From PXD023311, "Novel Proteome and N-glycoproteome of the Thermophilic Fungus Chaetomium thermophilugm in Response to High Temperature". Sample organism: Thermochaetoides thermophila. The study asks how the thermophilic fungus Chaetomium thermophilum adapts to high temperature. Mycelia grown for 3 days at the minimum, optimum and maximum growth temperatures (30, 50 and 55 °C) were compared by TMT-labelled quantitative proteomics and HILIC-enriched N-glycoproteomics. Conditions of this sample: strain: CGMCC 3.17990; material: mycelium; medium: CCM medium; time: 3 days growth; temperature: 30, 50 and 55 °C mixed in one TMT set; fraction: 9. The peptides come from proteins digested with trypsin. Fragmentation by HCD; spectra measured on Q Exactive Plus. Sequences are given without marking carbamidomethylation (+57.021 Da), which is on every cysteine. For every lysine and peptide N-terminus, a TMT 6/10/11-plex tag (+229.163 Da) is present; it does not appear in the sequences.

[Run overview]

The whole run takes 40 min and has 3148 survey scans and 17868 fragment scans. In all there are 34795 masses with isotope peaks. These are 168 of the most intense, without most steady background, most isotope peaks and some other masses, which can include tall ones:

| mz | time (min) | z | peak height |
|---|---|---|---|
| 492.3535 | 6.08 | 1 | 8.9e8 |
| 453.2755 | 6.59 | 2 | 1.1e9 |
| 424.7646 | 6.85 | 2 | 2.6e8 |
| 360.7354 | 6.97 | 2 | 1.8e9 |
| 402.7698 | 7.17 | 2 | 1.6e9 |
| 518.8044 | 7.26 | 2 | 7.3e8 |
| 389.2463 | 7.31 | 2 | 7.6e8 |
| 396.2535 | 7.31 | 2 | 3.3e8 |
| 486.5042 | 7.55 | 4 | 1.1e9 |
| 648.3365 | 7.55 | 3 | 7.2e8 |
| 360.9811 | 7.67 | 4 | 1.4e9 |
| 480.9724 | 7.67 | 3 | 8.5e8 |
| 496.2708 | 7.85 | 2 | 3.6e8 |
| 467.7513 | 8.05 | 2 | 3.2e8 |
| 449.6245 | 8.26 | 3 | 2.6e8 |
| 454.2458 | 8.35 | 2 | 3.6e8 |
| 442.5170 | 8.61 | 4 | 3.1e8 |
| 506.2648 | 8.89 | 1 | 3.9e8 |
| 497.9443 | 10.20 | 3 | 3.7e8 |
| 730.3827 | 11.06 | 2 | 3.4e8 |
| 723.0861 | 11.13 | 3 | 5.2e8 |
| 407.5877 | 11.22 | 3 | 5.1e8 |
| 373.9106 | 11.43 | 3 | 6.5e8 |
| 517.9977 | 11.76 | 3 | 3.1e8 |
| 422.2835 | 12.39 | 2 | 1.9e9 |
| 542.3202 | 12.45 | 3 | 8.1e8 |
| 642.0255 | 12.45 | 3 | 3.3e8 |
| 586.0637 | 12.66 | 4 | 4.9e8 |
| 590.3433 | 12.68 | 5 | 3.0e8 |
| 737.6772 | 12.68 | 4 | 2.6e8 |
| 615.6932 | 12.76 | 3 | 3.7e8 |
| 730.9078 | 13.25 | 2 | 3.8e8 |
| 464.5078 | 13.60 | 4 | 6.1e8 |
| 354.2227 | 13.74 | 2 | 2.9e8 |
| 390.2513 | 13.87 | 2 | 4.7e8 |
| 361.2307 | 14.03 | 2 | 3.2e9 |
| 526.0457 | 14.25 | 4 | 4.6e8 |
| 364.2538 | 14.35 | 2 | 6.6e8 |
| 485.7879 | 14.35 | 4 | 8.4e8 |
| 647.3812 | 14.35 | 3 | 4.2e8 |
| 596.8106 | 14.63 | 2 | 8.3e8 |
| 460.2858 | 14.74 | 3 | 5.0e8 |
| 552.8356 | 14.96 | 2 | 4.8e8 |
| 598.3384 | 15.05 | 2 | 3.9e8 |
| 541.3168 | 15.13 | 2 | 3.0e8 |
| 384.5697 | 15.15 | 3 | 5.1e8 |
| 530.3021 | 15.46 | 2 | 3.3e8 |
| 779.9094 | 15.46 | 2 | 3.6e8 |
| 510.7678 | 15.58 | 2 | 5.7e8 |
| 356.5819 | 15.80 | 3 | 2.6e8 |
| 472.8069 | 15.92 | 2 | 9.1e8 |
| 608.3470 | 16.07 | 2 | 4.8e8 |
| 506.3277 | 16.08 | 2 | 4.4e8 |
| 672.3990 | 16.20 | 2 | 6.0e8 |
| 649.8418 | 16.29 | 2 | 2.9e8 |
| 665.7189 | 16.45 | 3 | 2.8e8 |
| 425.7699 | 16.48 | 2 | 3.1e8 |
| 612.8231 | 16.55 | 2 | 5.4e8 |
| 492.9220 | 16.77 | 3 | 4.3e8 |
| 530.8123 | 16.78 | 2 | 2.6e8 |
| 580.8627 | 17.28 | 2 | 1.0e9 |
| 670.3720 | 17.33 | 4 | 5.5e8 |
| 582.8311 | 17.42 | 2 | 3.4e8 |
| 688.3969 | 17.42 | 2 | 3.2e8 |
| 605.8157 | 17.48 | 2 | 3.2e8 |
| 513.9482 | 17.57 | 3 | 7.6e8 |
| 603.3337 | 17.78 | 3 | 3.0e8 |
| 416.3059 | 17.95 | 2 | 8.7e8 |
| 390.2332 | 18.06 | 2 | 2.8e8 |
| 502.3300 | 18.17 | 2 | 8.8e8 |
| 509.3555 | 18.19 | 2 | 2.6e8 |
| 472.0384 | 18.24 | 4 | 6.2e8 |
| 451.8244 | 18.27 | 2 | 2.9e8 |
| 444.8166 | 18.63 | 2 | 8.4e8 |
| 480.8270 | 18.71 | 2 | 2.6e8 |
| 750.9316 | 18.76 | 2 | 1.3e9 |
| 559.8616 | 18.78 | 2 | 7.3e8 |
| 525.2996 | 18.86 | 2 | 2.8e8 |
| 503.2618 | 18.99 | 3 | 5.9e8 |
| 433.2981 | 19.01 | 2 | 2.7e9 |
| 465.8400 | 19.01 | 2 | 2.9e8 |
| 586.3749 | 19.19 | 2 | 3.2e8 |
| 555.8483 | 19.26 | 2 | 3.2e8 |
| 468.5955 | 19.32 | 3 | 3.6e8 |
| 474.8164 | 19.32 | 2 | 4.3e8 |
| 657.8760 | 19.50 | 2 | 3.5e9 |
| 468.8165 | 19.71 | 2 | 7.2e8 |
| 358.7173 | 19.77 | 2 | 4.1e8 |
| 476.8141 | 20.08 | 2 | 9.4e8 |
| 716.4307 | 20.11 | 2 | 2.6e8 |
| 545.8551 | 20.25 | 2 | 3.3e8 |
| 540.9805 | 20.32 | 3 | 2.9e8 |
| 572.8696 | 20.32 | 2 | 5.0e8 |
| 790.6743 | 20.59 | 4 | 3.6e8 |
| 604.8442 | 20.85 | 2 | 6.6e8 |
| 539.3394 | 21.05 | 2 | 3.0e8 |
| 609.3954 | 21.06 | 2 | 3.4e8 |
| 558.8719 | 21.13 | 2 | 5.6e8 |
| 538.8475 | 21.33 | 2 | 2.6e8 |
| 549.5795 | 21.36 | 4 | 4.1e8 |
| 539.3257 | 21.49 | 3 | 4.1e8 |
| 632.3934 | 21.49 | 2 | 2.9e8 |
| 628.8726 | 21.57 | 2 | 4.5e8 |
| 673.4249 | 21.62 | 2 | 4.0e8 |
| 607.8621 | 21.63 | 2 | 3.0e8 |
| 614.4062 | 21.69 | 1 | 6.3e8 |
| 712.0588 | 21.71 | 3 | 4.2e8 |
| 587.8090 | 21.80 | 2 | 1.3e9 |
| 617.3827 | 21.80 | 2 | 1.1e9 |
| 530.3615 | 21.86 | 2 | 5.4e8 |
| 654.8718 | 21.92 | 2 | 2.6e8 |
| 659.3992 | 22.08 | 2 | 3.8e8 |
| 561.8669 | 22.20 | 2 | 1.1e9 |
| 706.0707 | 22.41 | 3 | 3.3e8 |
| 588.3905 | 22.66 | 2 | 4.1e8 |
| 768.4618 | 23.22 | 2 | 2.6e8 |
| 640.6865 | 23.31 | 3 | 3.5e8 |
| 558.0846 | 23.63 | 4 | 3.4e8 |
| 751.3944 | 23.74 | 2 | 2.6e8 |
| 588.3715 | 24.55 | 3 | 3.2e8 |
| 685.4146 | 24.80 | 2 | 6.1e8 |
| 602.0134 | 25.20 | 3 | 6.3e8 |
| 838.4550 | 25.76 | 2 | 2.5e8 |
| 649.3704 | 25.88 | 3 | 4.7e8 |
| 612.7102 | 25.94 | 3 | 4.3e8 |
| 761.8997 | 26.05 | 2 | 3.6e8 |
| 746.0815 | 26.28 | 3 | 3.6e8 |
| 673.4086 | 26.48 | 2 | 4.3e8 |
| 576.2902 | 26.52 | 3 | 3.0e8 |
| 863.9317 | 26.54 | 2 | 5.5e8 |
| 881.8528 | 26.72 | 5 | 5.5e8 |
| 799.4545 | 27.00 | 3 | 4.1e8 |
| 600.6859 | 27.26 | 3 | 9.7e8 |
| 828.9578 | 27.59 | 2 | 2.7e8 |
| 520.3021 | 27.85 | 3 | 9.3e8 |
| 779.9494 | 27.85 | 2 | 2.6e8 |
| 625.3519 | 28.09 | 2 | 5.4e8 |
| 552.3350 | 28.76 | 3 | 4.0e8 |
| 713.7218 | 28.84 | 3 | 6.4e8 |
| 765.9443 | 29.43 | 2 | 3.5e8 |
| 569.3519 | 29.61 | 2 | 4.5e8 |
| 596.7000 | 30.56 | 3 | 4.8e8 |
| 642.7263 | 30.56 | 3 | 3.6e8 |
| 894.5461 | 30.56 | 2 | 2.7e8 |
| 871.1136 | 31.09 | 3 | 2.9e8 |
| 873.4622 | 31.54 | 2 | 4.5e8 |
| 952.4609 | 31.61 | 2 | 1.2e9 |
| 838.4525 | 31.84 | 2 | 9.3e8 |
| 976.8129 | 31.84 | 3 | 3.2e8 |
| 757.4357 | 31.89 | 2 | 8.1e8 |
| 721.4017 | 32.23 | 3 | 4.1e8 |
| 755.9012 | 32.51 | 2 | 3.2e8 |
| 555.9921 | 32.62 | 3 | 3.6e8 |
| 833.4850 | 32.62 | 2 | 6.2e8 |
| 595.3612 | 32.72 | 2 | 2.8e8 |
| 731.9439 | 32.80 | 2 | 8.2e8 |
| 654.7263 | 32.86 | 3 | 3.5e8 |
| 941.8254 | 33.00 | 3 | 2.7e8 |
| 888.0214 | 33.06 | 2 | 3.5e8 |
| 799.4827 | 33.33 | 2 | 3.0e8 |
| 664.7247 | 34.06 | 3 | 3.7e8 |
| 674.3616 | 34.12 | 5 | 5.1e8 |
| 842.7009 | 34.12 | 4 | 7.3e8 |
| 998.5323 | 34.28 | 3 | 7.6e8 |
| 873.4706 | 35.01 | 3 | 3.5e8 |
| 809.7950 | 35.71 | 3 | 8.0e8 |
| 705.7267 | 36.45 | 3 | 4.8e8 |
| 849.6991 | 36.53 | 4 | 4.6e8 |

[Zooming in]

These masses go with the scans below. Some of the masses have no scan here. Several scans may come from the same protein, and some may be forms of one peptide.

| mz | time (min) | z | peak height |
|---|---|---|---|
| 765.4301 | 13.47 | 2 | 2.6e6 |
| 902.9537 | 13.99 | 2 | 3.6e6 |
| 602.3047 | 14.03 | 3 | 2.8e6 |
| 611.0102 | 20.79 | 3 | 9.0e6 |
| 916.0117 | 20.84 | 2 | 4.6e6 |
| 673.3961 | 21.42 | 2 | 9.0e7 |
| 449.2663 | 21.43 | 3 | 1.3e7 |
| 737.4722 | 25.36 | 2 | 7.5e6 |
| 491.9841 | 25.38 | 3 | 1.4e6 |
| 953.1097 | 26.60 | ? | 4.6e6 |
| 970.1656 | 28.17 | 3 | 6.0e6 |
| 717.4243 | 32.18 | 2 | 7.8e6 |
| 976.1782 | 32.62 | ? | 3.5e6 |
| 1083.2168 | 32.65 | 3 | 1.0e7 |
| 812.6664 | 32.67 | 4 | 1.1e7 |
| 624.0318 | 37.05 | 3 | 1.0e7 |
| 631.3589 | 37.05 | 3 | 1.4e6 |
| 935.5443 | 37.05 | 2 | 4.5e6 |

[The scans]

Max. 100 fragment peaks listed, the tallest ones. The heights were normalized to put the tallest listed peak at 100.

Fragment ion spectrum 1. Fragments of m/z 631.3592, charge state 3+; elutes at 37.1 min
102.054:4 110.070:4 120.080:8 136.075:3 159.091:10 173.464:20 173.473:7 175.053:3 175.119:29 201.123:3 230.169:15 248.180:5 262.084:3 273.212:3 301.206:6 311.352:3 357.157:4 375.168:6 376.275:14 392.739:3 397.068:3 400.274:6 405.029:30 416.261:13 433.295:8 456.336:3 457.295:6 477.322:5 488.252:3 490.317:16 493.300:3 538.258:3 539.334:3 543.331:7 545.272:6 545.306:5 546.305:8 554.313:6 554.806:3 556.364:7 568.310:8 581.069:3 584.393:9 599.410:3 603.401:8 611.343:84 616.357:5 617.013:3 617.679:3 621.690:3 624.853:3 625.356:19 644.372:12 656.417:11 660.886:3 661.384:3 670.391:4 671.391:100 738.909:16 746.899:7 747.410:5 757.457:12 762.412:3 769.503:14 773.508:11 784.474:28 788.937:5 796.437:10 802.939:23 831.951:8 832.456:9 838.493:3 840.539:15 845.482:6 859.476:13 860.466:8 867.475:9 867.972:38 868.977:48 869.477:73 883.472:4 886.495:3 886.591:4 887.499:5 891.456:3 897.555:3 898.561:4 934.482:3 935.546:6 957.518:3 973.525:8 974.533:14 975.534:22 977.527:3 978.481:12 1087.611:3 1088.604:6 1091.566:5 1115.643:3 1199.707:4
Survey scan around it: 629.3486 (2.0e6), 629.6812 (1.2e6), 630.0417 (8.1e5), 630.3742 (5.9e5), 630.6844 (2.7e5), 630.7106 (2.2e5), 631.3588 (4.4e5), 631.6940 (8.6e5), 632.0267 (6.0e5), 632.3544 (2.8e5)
Labelled peaks:
175.119	y1 +R
416.261	y3 +QI
545.306	y4 +E
644.372	y5 +V
757.457	y6 +L
554.806	y9^2 +LSE[+21.9819]
611.343	y10^2 +I
746.899	y13^2 +GVD
796.437	y14^2 +V
301.206	b1 +A
400.274	b2 +V
457.295	b3 +G
556.364	b4 +V
671.391	b5 +D
784.474	b6 +I
897.555	b7 +L
891.456	y7-NH3
978.481	y8-NH3
1091.566	y9-NH3
273.212	a1
625.356	prec-H2O^3
102.054	Imm-E
230.169	tag ion
Candidates:
1. AVGVDILSELVEQIR, carrying a sodium ion in place of a proton (+21.982 Da) at an undetermined site (strong, 90%)
Source protein: Methylenetetrahydrofolate reductase-like protein (CTHT_0065570, G0SG99, Chaetomium thermophilum)

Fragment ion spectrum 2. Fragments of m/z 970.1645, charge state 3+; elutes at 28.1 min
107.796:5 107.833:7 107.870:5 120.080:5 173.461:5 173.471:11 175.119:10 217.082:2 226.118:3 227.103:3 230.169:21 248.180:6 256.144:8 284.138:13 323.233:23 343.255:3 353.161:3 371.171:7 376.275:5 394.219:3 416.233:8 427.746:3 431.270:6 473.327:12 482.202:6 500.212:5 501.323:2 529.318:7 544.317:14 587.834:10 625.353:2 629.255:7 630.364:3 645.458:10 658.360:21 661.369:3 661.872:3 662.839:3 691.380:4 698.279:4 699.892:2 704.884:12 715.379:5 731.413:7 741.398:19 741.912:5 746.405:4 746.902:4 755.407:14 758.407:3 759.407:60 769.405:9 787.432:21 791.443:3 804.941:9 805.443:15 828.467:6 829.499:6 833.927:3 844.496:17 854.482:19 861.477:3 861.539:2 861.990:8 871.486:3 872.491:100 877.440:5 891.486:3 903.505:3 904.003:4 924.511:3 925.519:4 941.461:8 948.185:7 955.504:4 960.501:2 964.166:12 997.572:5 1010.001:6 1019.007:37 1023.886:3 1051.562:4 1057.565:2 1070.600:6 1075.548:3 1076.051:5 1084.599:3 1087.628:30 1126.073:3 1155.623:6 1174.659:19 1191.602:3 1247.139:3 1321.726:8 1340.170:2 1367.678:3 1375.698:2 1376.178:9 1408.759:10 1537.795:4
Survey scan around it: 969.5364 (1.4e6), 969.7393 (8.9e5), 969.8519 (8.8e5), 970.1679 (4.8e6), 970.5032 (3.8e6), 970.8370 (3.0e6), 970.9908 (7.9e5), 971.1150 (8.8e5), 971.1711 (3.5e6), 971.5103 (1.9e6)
Labelled peaks:
175.119	y1 +R
645.458	y3 +KI
323.233	y3^2
861.539	y5 +TD
431.270	y5^2
1087.628	y7 +PE
544.317	y7^2
1174.659	y8 +S
587.834	y8^2
1321.726	y9 +F
661.369	y9^2
1408.759	y10 +S
704.884	y10^2
1537.795	y11 +E
769.405	y11^2
833.927	y12^2 +E
877.440	y13^2 +S
1019.007	y15^2 +PW
1075.548	y16^2 +I
1126.073	y17^2 +T
1247.139	y19^2 +LE
416.233	b2 +GE
529.318	b3 +L
658.360	b4 +E
759.407	b5 +T
872.491	b6 +I
1155.623	b8 +PW
1070.600	y7-NH3
1010.001	y15-H2O^2
741.398	b5-H2O
854.482	b6-H2O
501.323	a3
630.364	a4
731.413	a5
844.496	a6
964.166	prec-H2O^3
217.082	int(SE)
227.103	int(PE)
256.144	int(PW-CO)
284.138	int(PW)
353.161	int(PWS-H2O)
371.171	int(PWS)
500.212	int(PWSE)
629.255	int(PWSEE)
120.080	Imm-F
230.169	tag ion
661.872	y9^2 M+1
1076.051	y16^2 M+1
Candidates:
1. GELETIPWSEESFSPETDKIR (very strong, 99%)
Source protein: Methylenetetrahydrofolate reductase-like protein (CTHT_0065570, G0SG99, Chaetomium thermophilum)

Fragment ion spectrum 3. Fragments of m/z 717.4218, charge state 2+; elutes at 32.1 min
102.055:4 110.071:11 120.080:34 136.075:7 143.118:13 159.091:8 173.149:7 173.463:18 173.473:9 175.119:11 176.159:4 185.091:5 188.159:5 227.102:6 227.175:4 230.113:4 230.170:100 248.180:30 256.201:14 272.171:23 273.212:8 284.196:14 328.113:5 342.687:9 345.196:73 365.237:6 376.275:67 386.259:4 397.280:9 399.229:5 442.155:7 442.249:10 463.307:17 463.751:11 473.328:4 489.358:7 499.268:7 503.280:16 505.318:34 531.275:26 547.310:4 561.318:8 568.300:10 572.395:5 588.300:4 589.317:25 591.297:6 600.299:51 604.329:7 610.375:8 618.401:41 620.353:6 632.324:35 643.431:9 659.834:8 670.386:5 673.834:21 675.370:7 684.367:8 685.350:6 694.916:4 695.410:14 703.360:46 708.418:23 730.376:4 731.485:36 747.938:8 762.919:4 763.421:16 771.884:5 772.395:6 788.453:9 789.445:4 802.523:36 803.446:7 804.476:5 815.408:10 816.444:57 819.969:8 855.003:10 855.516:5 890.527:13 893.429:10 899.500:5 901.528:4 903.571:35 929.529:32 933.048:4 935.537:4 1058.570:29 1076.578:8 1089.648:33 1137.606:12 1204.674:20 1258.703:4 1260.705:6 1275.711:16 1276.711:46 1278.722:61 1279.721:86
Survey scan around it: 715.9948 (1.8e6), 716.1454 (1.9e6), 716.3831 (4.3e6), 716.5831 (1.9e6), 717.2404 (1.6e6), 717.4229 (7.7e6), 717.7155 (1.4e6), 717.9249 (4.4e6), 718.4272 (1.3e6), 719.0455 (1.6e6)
Labelled peaks:
376.275	y1 +K
505.318	y2 +E
618.401	y3 +L
731.485	y4 +L
802.523	y5 +A
903.571	y6 +T
1089.648	y7 +W
345.196	b1 +D
531.275	b2 +W
632.324	b3 +T
703.360	b4 +A
816.444	b5 +L
929.529	b6 +L
1058.570	b7 +E
685.350	b4-H2O
503.280	a2
604.329	a3
675.370	a4
788.453	a5
901.528	a6
708.418	prec-H2O^2
102.055	Imm-E
159.091	Imm-W
230.170	tag ion
Candidates:
1. DWTALLEK (very strong, 99%)
Source protein: Methylenetetrahydrofolate reductase-like protein (CTHT_0065570, G0SG99, Chaetomium thermophilum)

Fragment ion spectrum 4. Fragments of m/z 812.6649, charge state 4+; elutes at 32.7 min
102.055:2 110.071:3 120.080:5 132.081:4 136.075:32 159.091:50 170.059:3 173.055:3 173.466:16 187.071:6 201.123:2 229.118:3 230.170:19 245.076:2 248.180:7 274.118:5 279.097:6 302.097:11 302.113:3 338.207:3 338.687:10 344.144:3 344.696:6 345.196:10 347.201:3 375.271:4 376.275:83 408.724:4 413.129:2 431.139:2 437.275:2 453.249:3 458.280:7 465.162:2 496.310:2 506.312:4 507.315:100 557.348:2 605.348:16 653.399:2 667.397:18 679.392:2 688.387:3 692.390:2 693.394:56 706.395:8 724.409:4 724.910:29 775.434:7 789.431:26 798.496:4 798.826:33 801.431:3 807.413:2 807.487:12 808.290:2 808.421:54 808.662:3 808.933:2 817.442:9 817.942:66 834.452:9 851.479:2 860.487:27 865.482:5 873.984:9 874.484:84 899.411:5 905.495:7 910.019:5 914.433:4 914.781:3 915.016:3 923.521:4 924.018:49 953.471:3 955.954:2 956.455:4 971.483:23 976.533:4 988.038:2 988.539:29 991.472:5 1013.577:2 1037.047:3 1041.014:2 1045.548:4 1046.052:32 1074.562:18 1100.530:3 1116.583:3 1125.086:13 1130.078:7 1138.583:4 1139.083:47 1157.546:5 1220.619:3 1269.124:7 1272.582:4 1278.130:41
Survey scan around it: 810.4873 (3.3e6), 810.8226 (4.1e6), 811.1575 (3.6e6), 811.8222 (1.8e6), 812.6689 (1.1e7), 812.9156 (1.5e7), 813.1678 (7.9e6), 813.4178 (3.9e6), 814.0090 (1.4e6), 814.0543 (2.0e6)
Labelled peaks:
376.275	y1 +K
507.315	y2 +M
693.394	y3 +W
347.201	y3^2
808.421	y4 +D
971.483	y5 +Y
1100.530	y6 +E
1157.546	y7 +G
1272.582	y8 +D
345.196	b1 +D
458.280	b2 +L
605.348	b3 +F
706.395	b4 +T
834.452	b5 +Q
905.495	b6 +A
976.533	b7 +A
667.397	b8^2 +K
724.910	b9^2 +D
789.431	b10^2 +E
817.942	b11^2 +G
874.484	b12^2 +I
924.018	b13^2 +V
988.539	b14^2 +E
1046.052	b15^2 +D
1074.562	b16^2 +G
1139.083	b17^2 +E
1220.619	b18^2 +Y
1278.130	b19^2 +D
338.687	y3-NH3^2
953.471	y5-H2O
688.387	b4-H2O
808.933	b11-H2O^2
865.482	b12-H2O^2
915.016	b13-H2O^2
1037.047	b15-H2O^2
1130.078	b17-H2O^2
1269.124	b19-H2O^2
173.055	int(DG)
187.071	int(EG)
201.123	int(VE-CO)
229.118	int(VE)
245.076	int(DE)
274.118	int(DW-CO)
279.097	int(YD)
302.097	int(DEG)
302.113	int(DW)
344.144	int(VED)
431.139	int(EDGE)
465.162	int(DGEY)
102.055	Imm-E
120.080	Imm-F
136.075	Imm-Y
159.091	Imm-W
230.170	tag ion
Candidates:
1. DLFTQAAKDEGIVEDGEYDWMK (very strong, 99%)
Source protein: non-specific serine/threonine protein kinase (CTHT_0045140, G0S9A6, Chaetomium thermophilum)

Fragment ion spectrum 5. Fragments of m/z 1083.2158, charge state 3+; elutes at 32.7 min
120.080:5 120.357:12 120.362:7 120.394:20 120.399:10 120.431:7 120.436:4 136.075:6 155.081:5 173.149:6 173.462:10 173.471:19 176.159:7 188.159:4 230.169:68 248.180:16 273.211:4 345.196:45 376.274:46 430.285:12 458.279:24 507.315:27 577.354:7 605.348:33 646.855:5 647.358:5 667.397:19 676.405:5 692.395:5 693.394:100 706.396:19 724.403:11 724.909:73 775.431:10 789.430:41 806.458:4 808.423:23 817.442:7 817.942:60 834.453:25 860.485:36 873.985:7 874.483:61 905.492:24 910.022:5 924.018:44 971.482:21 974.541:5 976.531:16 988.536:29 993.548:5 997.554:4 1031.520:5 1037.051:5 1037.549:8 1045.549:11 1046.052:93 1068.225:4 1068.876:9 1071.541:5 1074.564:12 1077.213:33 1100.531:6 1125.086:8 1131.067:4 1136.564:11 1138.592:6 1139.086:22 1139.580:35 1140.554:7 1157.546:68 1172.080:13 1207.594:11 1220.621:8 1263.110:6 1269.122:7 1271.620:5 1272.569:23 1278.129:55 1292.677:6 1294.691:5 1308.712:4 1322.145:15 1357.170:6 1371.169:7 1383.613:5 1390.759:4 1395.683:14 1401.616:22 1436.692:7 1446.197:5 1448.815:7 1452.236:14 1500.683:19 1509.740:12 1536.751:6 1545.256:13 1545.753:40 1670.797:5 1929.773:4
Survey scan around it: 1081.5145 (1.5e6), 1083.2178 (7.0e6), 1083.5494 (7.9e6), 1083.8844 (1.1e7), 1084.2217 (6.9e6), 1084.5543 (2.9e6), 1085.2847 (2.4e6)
The same neutral mass as scan 4, at another charge and at about the same time. The peaks in common include that scan's y1, y2, y3, y4, y5, y6, y7 and y8.
Labelled peaks:
376.274	y1 +K
507.315	y2 +M
693.394	y3 +W
808.423	y4 +D
971.482	y5 +Y
1100.531	y6 +E
1157.546	y7 +G
1272.569	y8 +D
1401.616	y9 +E
1500.683	y10 +V
1670.797	y12 +GI
1136.564	y15^2 +KDE
1172.080	y16^2 +A
1207.594	y17^2 +A
1271.620	y18^2 +Q
1322.145	y19^2 +T
1395.683	y20^2 +F
1452.236	y21^2 +L
345.196	b1 +D
458.279	b2 +L
605.348	b3 +F
706.396	b4 +T
834.453	b5 +Q
905.492	b6 +A
976.531	b7 +A
667.397	b8^2 +K
1448.815	b9 +D
724.909	b9^2
789.430	b10^2 +E
817.942	b11^2 +G
874.483	b12^2 +I
924.018	b13^2 +V
988.536	b14^2 +E
1046.052	b15^2 +D
1074.564	b16^2 +G
1139.086	b17^2 +E
1220.621	b18^2 +Y
1278.129	b19^2 +D
1371.169	b20^2 +W
1436.692	b21^2 +M
1383.613	y9-H2O
1263.110	y18-NH3^2
1037.051	b15-H2O^2
1269.122	b19-H2O^2
430.285	a2
577.354	a3
806.458	a5
1077.213	prec-H2O^3
120.080	Imm-F
136.075	Imm-Y
230.169	tag ion
1037.549	b15-H2O^2 M+1
1139.580	b17^2 M+1
Candidates:
1. DLFTQAAKDEGIVEDGEYDWMK (very strong, 99%)
Source protein: non-specific serine/threonine protein kinase (CTHT_0045140, G0S9A6, Chaetomium thermophilum)

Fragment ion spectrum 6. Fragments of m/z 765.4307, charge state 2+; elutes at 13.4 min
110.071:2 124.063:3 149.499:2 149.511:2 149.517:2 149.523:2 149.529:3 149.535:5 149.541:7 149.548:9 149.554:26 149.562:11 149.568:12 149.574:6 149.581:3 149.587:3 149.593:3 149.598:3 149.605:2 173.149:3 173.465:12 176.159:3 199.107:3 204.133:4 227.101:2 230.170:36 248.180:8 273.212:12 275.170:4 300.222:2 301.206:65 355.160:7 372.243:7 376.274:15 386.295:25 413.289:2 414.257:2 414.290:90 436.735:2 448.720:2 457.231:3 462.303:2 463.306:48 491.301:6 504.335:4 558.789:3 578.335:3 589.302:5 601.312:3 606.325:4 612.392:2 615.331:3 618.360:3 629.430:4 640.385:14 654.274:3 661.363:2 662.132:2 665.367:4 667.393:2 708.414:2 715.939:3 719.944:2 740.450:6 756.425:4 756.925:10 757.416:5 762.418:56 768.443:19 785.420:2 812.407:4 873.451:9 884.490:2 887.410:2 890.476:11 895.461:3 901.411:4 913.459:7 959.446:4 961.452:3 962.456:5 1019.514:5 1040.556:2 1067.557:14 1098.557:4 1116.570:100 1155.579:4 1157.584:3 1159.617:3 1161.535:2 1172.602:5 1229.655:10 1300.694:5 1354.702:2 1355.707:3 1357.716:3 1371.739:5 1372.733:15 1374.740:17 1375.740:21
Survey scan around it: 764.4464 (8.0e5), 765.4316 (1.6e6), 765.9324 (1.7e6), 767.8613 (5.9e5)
Labelled peaks:
376.274	y1 +K
463.306	y2 +S
578.335	y3 +D
665.367	y4 +S
762.418	y5 +P
890.476	y6 +Q
1019.514	y7 +E
1116.570	y8 +P
558.789	y8^2
1229.655	y9 +I
615.331	y9^2
301.206	b1 +A
414.290	b2 +I
640.385	b4 +PE
768.443	b5 +Q
1067.557	b8 +PSD
873.451	y6-NH3
436.735	y6-H2O^2
1098.557	y8-H2O
606.325	y9-H2O^2
273.212	a1
386.295	a2
612.392	a4
740.450	a5
756.425	prec-H2O^2
199.107	int(PE-CO)
227.101	int(PE)
355.160	int(PEQ)
654.274	int(PEQPSD)
230.170	tag ion
Candidates:
1. AIPEQPSDSK (very strong, 99%)
Source protein: tRNA-specific adenosine deaminase-like protein (CTHT_0011330, G0S0V1, Chaetomium thermophilum)

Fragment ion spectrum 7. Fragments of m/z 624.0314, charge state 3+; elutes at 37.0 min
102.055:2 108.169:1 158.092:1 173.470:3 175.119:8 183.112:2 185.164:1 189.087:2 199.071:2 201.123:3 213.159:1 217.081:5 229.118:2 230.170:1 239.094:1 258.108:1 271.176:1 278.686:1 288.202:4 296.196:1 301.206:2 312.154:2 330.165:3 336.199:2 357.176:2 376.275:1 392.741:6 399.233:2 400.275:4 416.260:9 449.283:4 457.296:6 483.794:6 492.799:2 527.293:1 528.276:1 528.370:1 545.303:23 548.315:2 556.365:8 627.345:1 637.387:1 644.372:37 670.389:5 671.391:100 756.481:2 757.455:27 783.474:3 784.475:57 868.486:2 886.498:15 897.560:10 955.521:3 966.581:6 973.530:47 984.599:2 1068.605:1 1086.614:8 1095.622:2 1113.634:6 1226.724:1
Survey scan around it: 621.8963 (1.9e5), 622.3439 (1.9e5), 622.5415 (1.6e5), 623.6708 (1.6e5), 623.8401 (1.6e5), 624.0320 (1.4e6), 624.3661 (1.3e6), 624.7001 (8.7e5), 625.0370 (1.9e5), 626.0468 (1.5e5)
Against scan 1, the neutral mass is about 21.98 Da lighter. Recurring here: scan 1's b5, b6, b7, y1, y3, y4, y5 and y6.
Labelled peaks:
175.119	y1 +R
288.202	y2 +I
416.260	y3 +Q
545.303	y4 +E
644.372	y5 +V
757.455	y6 +L
886.498	y7 +E
973.530	y8 +S
1086.614	y9 +L
301.206	b1 +A
400.275	b2 +V
457.296	b3 +G
556.365	b4 +V
671.391	b5 +D
784.475	b6 +I
897.560	b7 +L
984.599	b8 +S
1113.634	b9 +E
1226.724	b10 +L
158.092	y1-NH3
271.176	y2-NH3
399.233	y3-NH3
527.293	y4-H2O
528.276	y4-NH3
627.345	y5-NH3
868.486	y7-H2O
955.521	y8-H2O
1068.605	y9-H2O
966.581	b8-H2O
1095.622	b9-H2O
528.370	a4
756.481	a6
183.112	int(LS-H2O)
185.164	int(LV-CO)
189.087	int(SE-CO)
199.071	int(SE-H2O)
201.123	int(LS)
213.159	int(LV)
217.081	int(SE)
229.118	int(DI)
258.108	int(EQ)
312.154	int(LSE-H2O)
330.165	int(LSE)
357.176	int(VEQ)
102.055	Imm-E
230.170	tag ion
Candidates:
1. AVGVDILSELVEQIR (very strong, 99%)
Source protein: Methylenetetrahydrofolate reductase-like protein (CTHT_0065570, G0SG99, Chaetomium thermophilum)

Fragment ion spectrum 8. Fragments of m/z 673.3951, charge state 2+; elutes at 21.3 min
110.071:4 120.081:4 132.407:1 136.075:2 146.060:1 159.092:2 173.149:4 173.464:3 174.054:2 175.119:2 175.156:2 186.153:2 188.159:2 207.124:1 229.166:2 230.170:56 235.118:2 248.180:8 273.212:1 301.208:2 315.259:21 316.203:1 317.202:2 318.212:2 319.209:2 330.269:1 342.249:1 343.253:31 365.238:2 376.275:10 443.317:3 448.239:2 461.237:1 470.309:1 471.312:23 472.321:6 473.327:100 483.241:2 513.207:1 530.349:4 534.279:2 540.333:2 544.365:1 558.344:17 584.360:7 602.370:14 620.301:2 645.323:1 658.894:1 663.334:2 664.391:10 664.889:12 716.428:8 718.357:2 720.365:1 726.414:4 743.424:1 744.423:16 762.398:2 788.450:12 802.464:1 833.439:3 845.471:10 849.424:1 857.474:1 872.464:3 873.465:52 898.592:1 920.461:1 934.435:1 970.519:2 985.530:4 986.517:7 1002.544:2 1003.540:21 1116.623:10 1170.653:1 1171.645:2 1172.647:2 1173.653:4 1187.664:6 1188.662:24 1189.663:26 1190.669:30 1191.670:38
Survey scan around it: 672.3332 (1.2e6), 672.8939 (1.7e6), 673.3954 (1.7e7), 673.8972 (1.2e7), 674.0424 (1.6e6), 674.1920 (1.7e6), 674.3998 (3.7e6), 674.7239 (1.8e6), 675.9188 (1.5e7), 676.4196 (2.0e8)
Labelled peaks:
376.275	y1 +K
473.327	y2 +P
602.370	y3 +E
788.450	y4 +W
1003.540	y6 +QS
343.253	b1 +I
471.312	b2 +Q
558.344	b3 +S
744.423	b4 +W
873.465	b5 +E
970.519	b6 +P
584.360	y3-H2O
857.474	y5-H2O
985.530	y6-H2O
986.517	y6-NH3
540.333	b3-H2O
726.414	b4-H2O
315.259	a1
443.317	a2
530.349	a3
716.428	a4
845.471	a5
664.391	prec-H2O^2
664.889	prec-NH3^2
159.092	Imm-W
230.170	tag ion
Candidates:
1. IQSWEPK (very strong, 99%)
Source protein: NADH dehydrogenase [ubiquinone] 1 alpha subcomplex subunit (CTHT_0027690, G0S775, Chaetomium thermophilum)

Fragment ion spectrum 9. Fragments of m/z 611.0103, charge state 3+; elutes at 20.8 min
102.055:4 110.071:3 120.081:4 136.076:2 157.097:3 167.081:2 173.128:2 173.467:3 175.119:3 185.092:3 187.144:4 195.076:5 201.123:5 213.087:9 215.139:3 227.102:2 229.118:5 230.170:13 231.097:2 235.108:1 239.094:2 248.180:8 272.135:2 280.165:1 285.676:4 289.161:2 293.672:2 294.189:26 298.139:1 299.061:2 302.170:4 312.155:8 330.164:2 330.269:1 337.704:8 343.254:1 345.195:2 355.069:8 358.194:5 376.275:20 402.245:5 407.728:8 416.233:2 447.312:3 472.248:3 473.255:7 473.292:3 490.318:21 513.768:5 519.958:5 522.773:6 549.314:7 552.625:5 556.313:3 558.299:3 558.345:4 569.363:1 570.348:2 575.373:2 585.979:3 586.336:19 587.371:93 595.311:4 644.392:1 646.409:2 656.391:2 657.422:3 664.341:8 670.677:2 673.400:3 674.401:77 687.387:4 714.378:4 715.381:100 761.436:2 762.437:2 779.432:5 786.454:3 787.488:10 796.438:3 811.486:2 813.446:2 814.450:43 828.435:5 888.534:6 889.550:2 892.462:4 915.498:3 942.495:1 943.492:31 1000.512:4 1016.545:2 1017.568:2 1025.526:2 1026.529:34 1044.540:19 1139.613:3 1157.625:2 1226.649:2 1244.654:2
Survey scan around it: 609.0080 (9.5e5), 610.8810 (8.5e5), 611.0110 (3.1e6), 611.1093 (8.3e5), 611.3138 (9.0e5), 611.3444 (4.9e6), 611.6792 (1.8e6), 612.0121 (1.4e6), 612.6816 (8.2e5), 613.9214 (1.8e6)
Labelled peaks:
376.275	y1 +K
490.318	y2 +N
587.371	y3 +P
294.189	y3^2
674.401	y4 +S
337.704	y4^2
787.488	y5 +I
888.534	y6 +T
1017.568	y7 +E
345.195	b1 +D
416.233	b2 +A
473.255	b3 +G
586.336	b4 +L
715.381	b5 +E
814.450	b6 +V
943.492	b7 +E
1044.540	b8 +T
1157.625	b9 +I
1244.654	b10 +S
473.292	y2-NH3
569.363	y3-H2O
570.348	y3-NH3
285.676	y3-NH3^2
656.391	y4-H2O
796.438	b6-H2O
1026.529	b8-H2O
1139.613	b9-H2O
1226.649	b10-H2O
558.345	a4
687.387	a5
786.454	a6
915.498	a7
1016.545	a8
157.097	int(SP-CO)
167.081	int(SP-H2O)
173.128	int(IS-CO)
185.092	int(SP)
187.144	int(TI-CO)
201.123	int(IS)
213.087	int(ET-H2O)
215.139	int(TI)
229.118	int(EV)
231.097	int(ET)
302.170	int(TIS)
312.155	int(VET-H2O)
330.164	int(VET)
102.055	Imm-E
230.170	tag ion
Candidates:
1. DAGLEVETISPNK (very strong, 99%)
Source protein: Translation initiation factor eIF-2B alpha subunit-like protein (CTHT_0030610, G0S441, Chaetomium thermophilum)

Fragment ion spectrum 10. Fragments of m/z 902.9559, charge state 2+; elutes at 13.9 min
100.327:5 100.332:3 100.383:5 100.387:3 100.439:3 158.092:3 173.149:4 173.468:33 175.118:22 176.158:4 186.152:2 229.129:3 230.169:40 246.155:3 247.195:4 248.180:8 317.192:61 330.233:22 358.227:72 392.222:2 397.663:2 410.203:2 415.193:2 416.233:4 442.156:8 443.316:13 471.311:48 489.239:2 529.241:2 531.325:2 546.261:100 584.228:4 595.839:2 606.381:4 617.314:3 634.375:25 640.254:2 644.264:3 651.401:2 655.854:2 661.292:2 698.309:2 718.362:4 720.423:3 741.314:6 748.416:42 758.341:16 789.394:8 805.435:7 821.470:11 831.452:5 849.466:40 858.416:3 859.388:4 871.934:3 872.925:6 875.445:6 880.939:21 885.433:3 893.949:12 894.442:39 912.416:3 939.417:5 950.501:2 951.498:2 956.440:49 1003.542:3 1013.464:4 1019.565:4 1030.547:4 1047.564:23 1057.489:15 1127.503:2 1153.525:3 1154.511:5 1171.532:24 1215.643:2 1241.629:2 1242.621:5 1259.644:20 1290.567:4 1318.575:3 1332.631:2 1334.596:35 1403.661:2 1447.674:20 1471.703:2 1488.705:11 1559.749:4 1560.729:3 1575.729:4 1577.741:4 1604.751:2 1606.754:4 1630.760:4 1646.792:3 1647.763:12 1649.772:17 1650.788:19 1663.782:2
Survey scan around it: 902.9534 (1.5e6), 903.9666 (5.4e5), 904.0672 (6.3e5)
Labelled peaks:
175.118	y1 +R
246.155	y2 +A
317.192	y3 +A
489.239	y5 +GD
546.261	y6 +G
661.292	y7 +D
758.341	y8 +P
859.388	y9 +T
956.440	y10 +P
1057.489	y11 +T
1171.532	y12 +N
1334.596	y13 +Y
1447.674	y14 +I
358.227	b1 +Q
471.311	b2 +I
634.375	b3 +Y
748.416	b4 +N
849.466	b5 +T
1047.564	b7 +PT
1259.644	b9 +PD
1488.705	b12 +GGD
1559.749	b13 +A
158.092	y1-NH3
229.129	y2-NH3
415.193	y4-NH3
644.264	y7-NH3
741.314	y8-NH3
939.417	y10-NH3
1153.525	y12-H2O
1154.511	y12-NH3
831.452	b5-H2O
1241.629	b9-H2O
1242.621	b9-NH3
330.233	a1
443.316	a2
606.381	a3
720.423	a4
821.470	a5
1019.565	a7
893.949	prec-H2O^2
894.442	prec-NH3^2
442.156	int(PDGGD)
230.169	tag ion
Candidates:
1. QIYNTPTPDGGDAAR (very strong, 99%)
Source protein: Putative rho-GTPase-activating protein (CTHT_0029220, G0S834, Chaetomium thermophilum)

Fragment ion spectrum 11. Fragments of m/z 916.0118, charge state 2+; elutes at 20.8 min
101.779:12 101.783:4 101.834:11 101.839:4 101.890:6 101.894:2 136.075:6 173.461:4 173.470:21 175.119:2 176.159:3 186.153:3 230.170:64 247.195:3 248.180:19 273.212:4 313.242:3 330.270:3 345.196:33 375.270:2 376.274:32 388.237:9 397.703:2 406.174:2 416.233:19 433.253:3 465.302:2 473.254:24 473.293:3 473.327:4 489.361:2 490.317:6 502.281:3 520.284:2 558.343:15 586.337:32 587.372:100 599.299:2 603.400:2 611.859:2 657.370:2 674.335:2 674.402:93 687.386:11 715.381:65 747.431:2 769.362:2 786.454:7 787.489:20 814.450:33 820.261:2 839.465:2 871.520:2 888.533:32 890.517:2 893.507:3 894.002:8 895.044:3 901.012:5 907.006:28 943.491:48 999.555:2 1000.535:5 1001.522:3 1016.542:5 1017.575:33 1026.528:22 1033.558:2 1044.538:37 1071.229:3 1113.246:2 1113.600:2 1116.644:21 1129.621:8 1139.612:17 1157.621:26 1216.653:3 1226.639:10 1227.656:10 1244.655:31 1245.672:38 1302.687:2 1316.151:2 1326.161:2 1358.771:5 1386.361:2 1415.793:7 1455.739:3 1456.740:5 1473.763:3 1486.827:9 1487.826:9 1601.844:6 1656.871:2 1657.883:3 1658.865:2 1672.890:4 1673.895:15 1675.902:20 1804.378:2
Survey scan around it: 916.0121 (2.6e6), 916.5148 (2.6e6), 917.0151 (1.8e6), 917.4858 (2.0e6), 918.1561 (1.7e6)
The same neutral mass as scan 9, in a different charge state and at about the same time. Shared peaks include scan 9's b10, y1, y2, y3, y4, y5, y6 and y7.
Labelled peaks:
376.274	y1 +K
490.317	y2 +N
587.372	y3 +P
674.402	y4 +S
787.489	y5 +I
888.533	y6 +T
1017.575	y7 +E
1116.644	y8 +V
1358.771	y10 +LE
1415.793	y11 +G
1486.827	y12 +A
345.196	b1 +D
416.233	b2 +A
473.254	b3 +G
586.337	b4 +L
715.381	b5 +E
814.450	b6 +V
943.491	b7 +E
1044.538	b8 +T
1157.621	b9 +I
1244.655	b10 +S
1455.739	b12 +PN
473.293	y2-NH3
657.370	y4-NH3
1026.528	b8-H2O
1139.612	b9-H2O
1226.639	b10-H2O
388.237	a2
558.343	a4
687.386	a5
786.454	a6
1016.542	a8
1129.621	a9
1216.653	a10
907.006	prec-H2O^2
230.170	tag ion
1456.740	b12 M+1
1487.826	y12 M+1
Candidates:
1. DAGLEVETISPNK (very strong, 99%)
Source protein: Translation initiation factor eIF-2B alpha subunit-like protein (CTHT_0030610, G0S441, Chaetomium thermophilum)

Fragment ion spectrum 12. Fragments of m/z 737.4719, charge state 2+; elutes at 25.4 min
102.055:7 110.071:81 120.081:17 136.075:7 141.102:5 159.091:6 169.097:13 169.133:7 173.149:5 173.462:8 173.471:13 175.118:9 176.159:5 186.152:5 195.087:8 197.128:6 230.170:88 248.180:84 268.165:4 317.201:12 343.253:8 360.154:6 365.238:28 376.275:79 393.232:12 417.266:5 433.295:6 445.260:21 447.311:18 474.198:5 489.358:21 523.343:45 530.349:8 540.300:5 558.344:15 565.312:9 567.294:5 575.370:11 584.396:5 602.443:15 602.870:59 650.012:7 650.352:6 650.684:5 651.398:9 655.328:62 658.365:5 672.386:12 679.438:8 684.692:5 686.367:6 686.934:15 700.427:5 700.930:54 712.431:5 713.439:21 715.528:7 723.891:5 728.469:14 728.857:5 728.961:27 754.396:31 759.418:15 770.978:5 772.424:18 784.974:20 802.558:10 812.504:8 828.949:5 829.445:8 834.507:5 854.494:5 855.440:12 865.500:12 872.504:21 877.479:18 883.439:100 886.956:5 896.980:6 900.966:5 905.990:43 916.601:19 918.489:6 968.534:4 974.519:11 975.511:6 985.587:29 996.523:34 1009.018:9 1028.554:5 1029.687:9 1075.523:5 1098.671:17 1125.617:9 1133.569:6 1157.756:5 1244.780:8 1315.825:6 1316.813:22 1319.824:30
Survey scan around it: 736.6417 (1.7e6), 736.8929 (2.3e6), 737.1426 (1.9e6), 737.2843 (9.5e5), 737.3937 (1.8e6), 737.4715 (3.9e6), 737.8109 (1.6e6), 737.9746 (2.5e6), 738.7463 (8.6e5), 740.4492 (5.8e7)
Labelled peaks:
376.275	y1 +K
489.358	y2 +I
602.443	y3 +L
715.528	y4 +L
802.558	y5 +S
916.601	y6 +N
1029.687	y7 +I
317.201	b1 +S
445.260	b2 +Q
558.344	b3 +I
672.386	b4 +N
759.418	b5 +S
872.504	b6 +L
985.587	b7 +L
1098.671	b8 +I
854.494	b6-H2O
417.266	a2
530.349	a3
728.469	prec-H2O^2
728.961	prec-NH3^2
230.170	tag ion
Candidates:
1. SQINSLLIK (very strong, 99%)
Source protein: Uncharacterized protein (CTHT_0027270, G0S6Y1, Chaetomium thermophilum)

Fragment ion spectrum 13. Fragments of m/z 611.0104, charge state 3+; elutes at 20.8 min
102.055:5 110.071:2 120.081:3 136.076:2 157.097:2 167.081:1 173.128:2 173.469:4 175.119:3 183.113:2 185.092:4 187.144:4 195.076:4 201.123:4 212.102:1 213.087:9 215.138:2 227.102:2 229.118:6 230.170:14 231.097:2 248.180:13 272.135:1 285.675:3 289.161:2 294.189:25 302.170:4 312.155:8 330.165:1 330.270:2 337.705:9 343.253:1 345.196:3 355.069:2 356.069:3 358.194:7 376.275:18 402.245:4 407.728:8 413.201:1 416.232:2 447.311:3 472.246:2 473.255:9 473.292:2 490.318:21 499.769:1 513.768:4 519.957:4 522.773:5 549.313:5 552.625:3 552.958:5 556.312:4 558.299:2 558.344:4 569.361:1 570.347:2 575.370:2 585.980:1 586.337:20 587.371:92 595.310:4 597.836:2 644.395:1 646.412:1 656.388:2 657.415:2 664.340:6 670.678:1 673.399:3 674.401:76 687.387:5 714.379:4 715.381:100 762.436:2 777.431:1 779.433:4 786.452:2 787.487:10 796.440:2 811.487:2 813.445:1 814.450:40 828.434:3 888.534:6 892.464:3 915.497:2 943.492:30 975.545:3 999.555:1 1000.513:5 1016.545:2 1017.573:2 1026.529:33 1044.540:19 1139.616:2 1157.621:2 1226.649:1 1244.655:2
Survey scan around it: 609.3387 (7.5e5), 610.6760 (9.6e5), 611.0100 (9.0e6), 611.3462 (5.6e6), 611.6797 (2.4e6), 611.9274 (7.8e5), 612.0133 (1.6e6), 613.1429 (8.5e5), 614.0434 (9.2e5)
The same precursor as scan 9 and at about the same time. Recurring here: scan 9's y2, y3, y3^2, y4, y4^2, y5, y6 and y7.
Labelled peaks:
376.275	y1 +K
490.318	y2 +N
587.371	y3 +P
294.189	y3^2
674.401	y4 +S
337.705	y4^2
787.487	y5 +I
888.534	y6 +T
1017.573	y7 +E
345.196	b1 +D
416.232	b2 +A
473.255	b3 +G
586.337	b4 +L
715.381	b5 +E
814.450	b6 +V
943.492	b7 +E
1044.540	b8 +T
1157.621	b9 +I
1244.655	b10 +S
473.292	y2-NH3
569.361	y3-H2O
570.347	y3-NH3
285.675	y3-NH3^2
656.388	y4-H2O
796.440	b6-H2O
1026.529	b8-H2O
1139.616	b9-H2O
1226.649	b10-H2O
558.344	a4
687.387	a5
786.452	a6
915.497	a7
1016.545	a8
157.097	int(SP-CO)
167.081	int(SP-H2O)
173.128	int(IS-CO)
183.113	int(IS-H2O)
185.092	int(SP)
187.144	int(TI-CO)
201.123	int(IS)
212.102	int(PN)
213.087	int(ET-H2O)
215.138	int(TI)
229.118	int(EV)
231.097	int(ET)
302.170	int(TIS)
312.155	int(VET-H2O)
330.165	int(VET)
102.055	Imm-E
230.170	tag ion
Candidates:
1. DAGLEVETISPNK (very strong, 99%)
Source protein: Translation initiation factor eIF-2B alpha subunit-like protein (CTHT_0030610, G0S441, Chaetomium thermophilum)

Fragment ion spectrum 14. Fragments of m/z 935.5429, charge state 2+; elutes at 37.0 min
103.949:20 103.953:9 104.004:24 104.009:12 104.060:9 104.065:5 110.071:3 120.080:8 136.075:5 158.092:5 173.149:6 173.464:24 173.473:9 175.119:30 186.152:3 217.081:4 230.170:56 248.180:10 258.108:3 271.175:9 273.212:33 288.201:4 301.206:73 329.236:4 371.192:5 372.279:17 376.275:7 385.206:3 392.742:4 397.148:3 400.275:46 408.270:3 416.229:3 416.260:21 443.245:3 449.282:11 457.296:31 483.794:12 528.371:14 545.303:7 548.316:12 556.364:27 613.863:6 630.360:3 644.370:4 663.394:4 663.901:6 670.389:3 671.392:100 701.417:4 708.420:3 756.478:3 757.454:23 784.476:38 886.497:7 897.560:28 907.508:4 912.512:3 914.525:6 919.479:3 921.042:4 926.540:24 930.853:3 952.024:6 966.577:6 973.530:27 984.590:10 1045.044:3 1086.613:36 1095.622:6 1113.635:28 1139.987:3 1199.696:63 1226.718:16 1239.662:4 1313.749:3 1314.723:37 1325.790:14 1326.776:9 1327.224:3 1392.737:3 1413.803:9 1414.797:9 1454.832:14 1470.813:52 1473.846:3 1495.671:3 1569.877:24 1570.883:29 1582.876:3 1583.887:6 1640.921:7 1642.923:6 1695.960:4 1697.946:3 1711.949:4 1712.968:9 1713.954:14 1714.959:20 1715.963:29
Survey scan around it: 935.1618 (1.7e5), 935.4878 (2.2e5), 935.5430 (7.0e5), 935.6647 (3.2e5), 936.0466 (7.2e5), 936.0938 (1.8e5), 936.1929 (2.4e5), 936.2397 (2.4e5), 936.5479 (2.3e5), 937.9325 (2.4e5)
Same neutral mass as scan 7, in a different charge state and at about the same time. Shared peaks include that scan's y2, y3, y4, y5, y6, y7, y8 and y9.
Labelled peaks:
175.119	y1 +R
288.201	y2 +I
416.260	y3 +Q
545.303	y4 +E
644.370	y5 +V
757.454	y6 +L
886.497	y7 +E
973.530	y8 +S
1086.613	y9 +L
1199.696	y10 +I
1314.723	y11 +D
1413.803	y12 +V
1470.813	y13 +G
1569.877	y14 +V
301.206	b1 +A
400.275	b2 +V
457.296	b3 +G
556.364	b4 +V
671.392	b5 +D
784.476	b6 +I
897.560	b7 +L
984.590	b8 +S
1113.635	b9 +E
1226.718	b10 +L
1325.790	b11 +V
1454.832	b12 +E
1582.876	b13 +Q
1695.960	b14 +I
158.092	y1-NH3
271.175	y2-NH3
966.577	b8-H2O
1095.622	b9-H2O
273.212	a1
372.279	a2
528.371	a4
756.478	a6
926.540	prec-H2O^2
217.081	int(SE)
258.108	int(EQ)
371.192	int(EQI)
385.206	int(GVDI)
230.170	tag ion
1414.797	y12 M+1
1570.883	y14 M+1
1583.887	b13 M+1
Candidates:
1. AVGVDILSELVEQIR (very strong, 99%)
Source protein: Methylenetetrahydrofolate reductase-like protein (CTHT_0065570, G0SG99, Chaetomium thermophilum)

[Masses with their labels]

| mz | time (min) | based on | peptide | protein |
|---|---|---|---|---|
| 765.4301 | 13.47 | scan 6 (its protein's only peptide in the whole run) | AIPEQPSDSK | tRNA-specific adenosine deaminase-like protein (G0S0V1) (rests on one peptide) |
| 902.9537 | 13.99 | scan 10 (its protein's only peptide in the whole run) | QIYNTPTPDGGDAAR | Putative rho-GTPase-activating protein (G0S834) (rests on one peptide) |
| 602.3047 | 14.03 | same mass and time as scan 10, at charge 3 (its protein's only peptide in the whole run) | QIYNTPTPDGGDAAR | Putative rho-GTPase-activating protein (G0S834) (rests on one peptide) |
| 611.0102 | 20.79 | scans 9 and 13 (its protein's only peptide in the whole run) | DAGLEVETISPNK | Translation initiation factor eIF-2B alpha subunit-like protein (G0S441) (rests on one peptide) |
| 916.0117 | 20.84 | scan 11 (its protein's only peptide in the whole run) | DAGLEVETISPNK | Translation initiation factor eIF-2B alpha subunit-like protein (G0S441) (rests on one peptide) |
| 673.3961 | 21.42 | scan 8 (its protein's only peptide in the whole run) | IQSWEPK | NADH dehydrogenase [ubiquinone] 1 alpha subcomplex subunit (G0S775) (rests on one peptide) |
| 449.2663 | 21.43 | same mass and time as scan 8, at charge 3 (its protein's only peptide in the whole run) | IQSWEPK | NADH dehydrogenase [ubiquinone] 1 alpha subcomplex subunit (G0S775) (rests on one peptide) |
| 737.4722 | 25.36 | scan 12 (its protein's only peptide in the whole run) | SQINSLLIK | Uncharacterized protein (G0S6Y1) (rests on one peptide) |
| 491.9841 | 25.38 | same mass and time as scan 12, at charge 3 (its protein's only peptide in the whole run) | SQINSLLIK | Uncharacterized protein (G0S6Y1) (rests on one peptide) |
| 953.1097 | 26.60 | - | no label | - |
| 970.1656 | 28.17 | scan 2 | GELETIPWSEESFSPETDKIR | Methylenetetrahydrofolate reductase-like protein (G0SG99) |
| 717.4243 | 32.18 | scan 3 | DWTALLEK | Methylenetetrahydrofolate reductase-like protein (G0SG99) |
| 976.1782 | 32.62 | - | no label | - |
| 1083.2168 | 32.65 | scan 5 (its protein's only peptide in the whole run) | DLFTQAAKDEGIVEDGEYDWMK | non-specific serine/threonine protein kinase (G0S9A6) (rests on one peptide) |
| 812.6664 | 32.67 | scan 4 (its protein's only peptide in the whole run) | DLFTQAAKDEGIVEDGEYDWMK | non-specific serine/threonine protein kinase (G0S9A6) (rests on one peptide) |
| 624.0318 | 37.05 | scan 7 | AVGVDILSELVEQIR | Methylenetetrahydrofolate reductase-like protein (G0SG99) |
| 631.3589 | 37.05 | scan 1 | AVGVDILSELVEQIR, carrying a sodium ion in place of a proton (+21.982 Da) at an undetermined site | Methylenetetrahydrofolate reductase-like protein (G0SG99) |
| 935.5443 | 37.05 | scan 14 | AVGVDILSELVEQIR | Methylenetetrahydrofolate reductase-like protein (G0SG99) |

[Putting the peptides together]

- Scans 1, 2, 3, 7 and 14: 3 peptides of Methylenetetrahydrofolate reductase-like protein (CTHT_0065570, G0SG99, Chaetomium thermophilum). These scans cover residues 267-281, 473-493 and 546-553 of its 692 residues.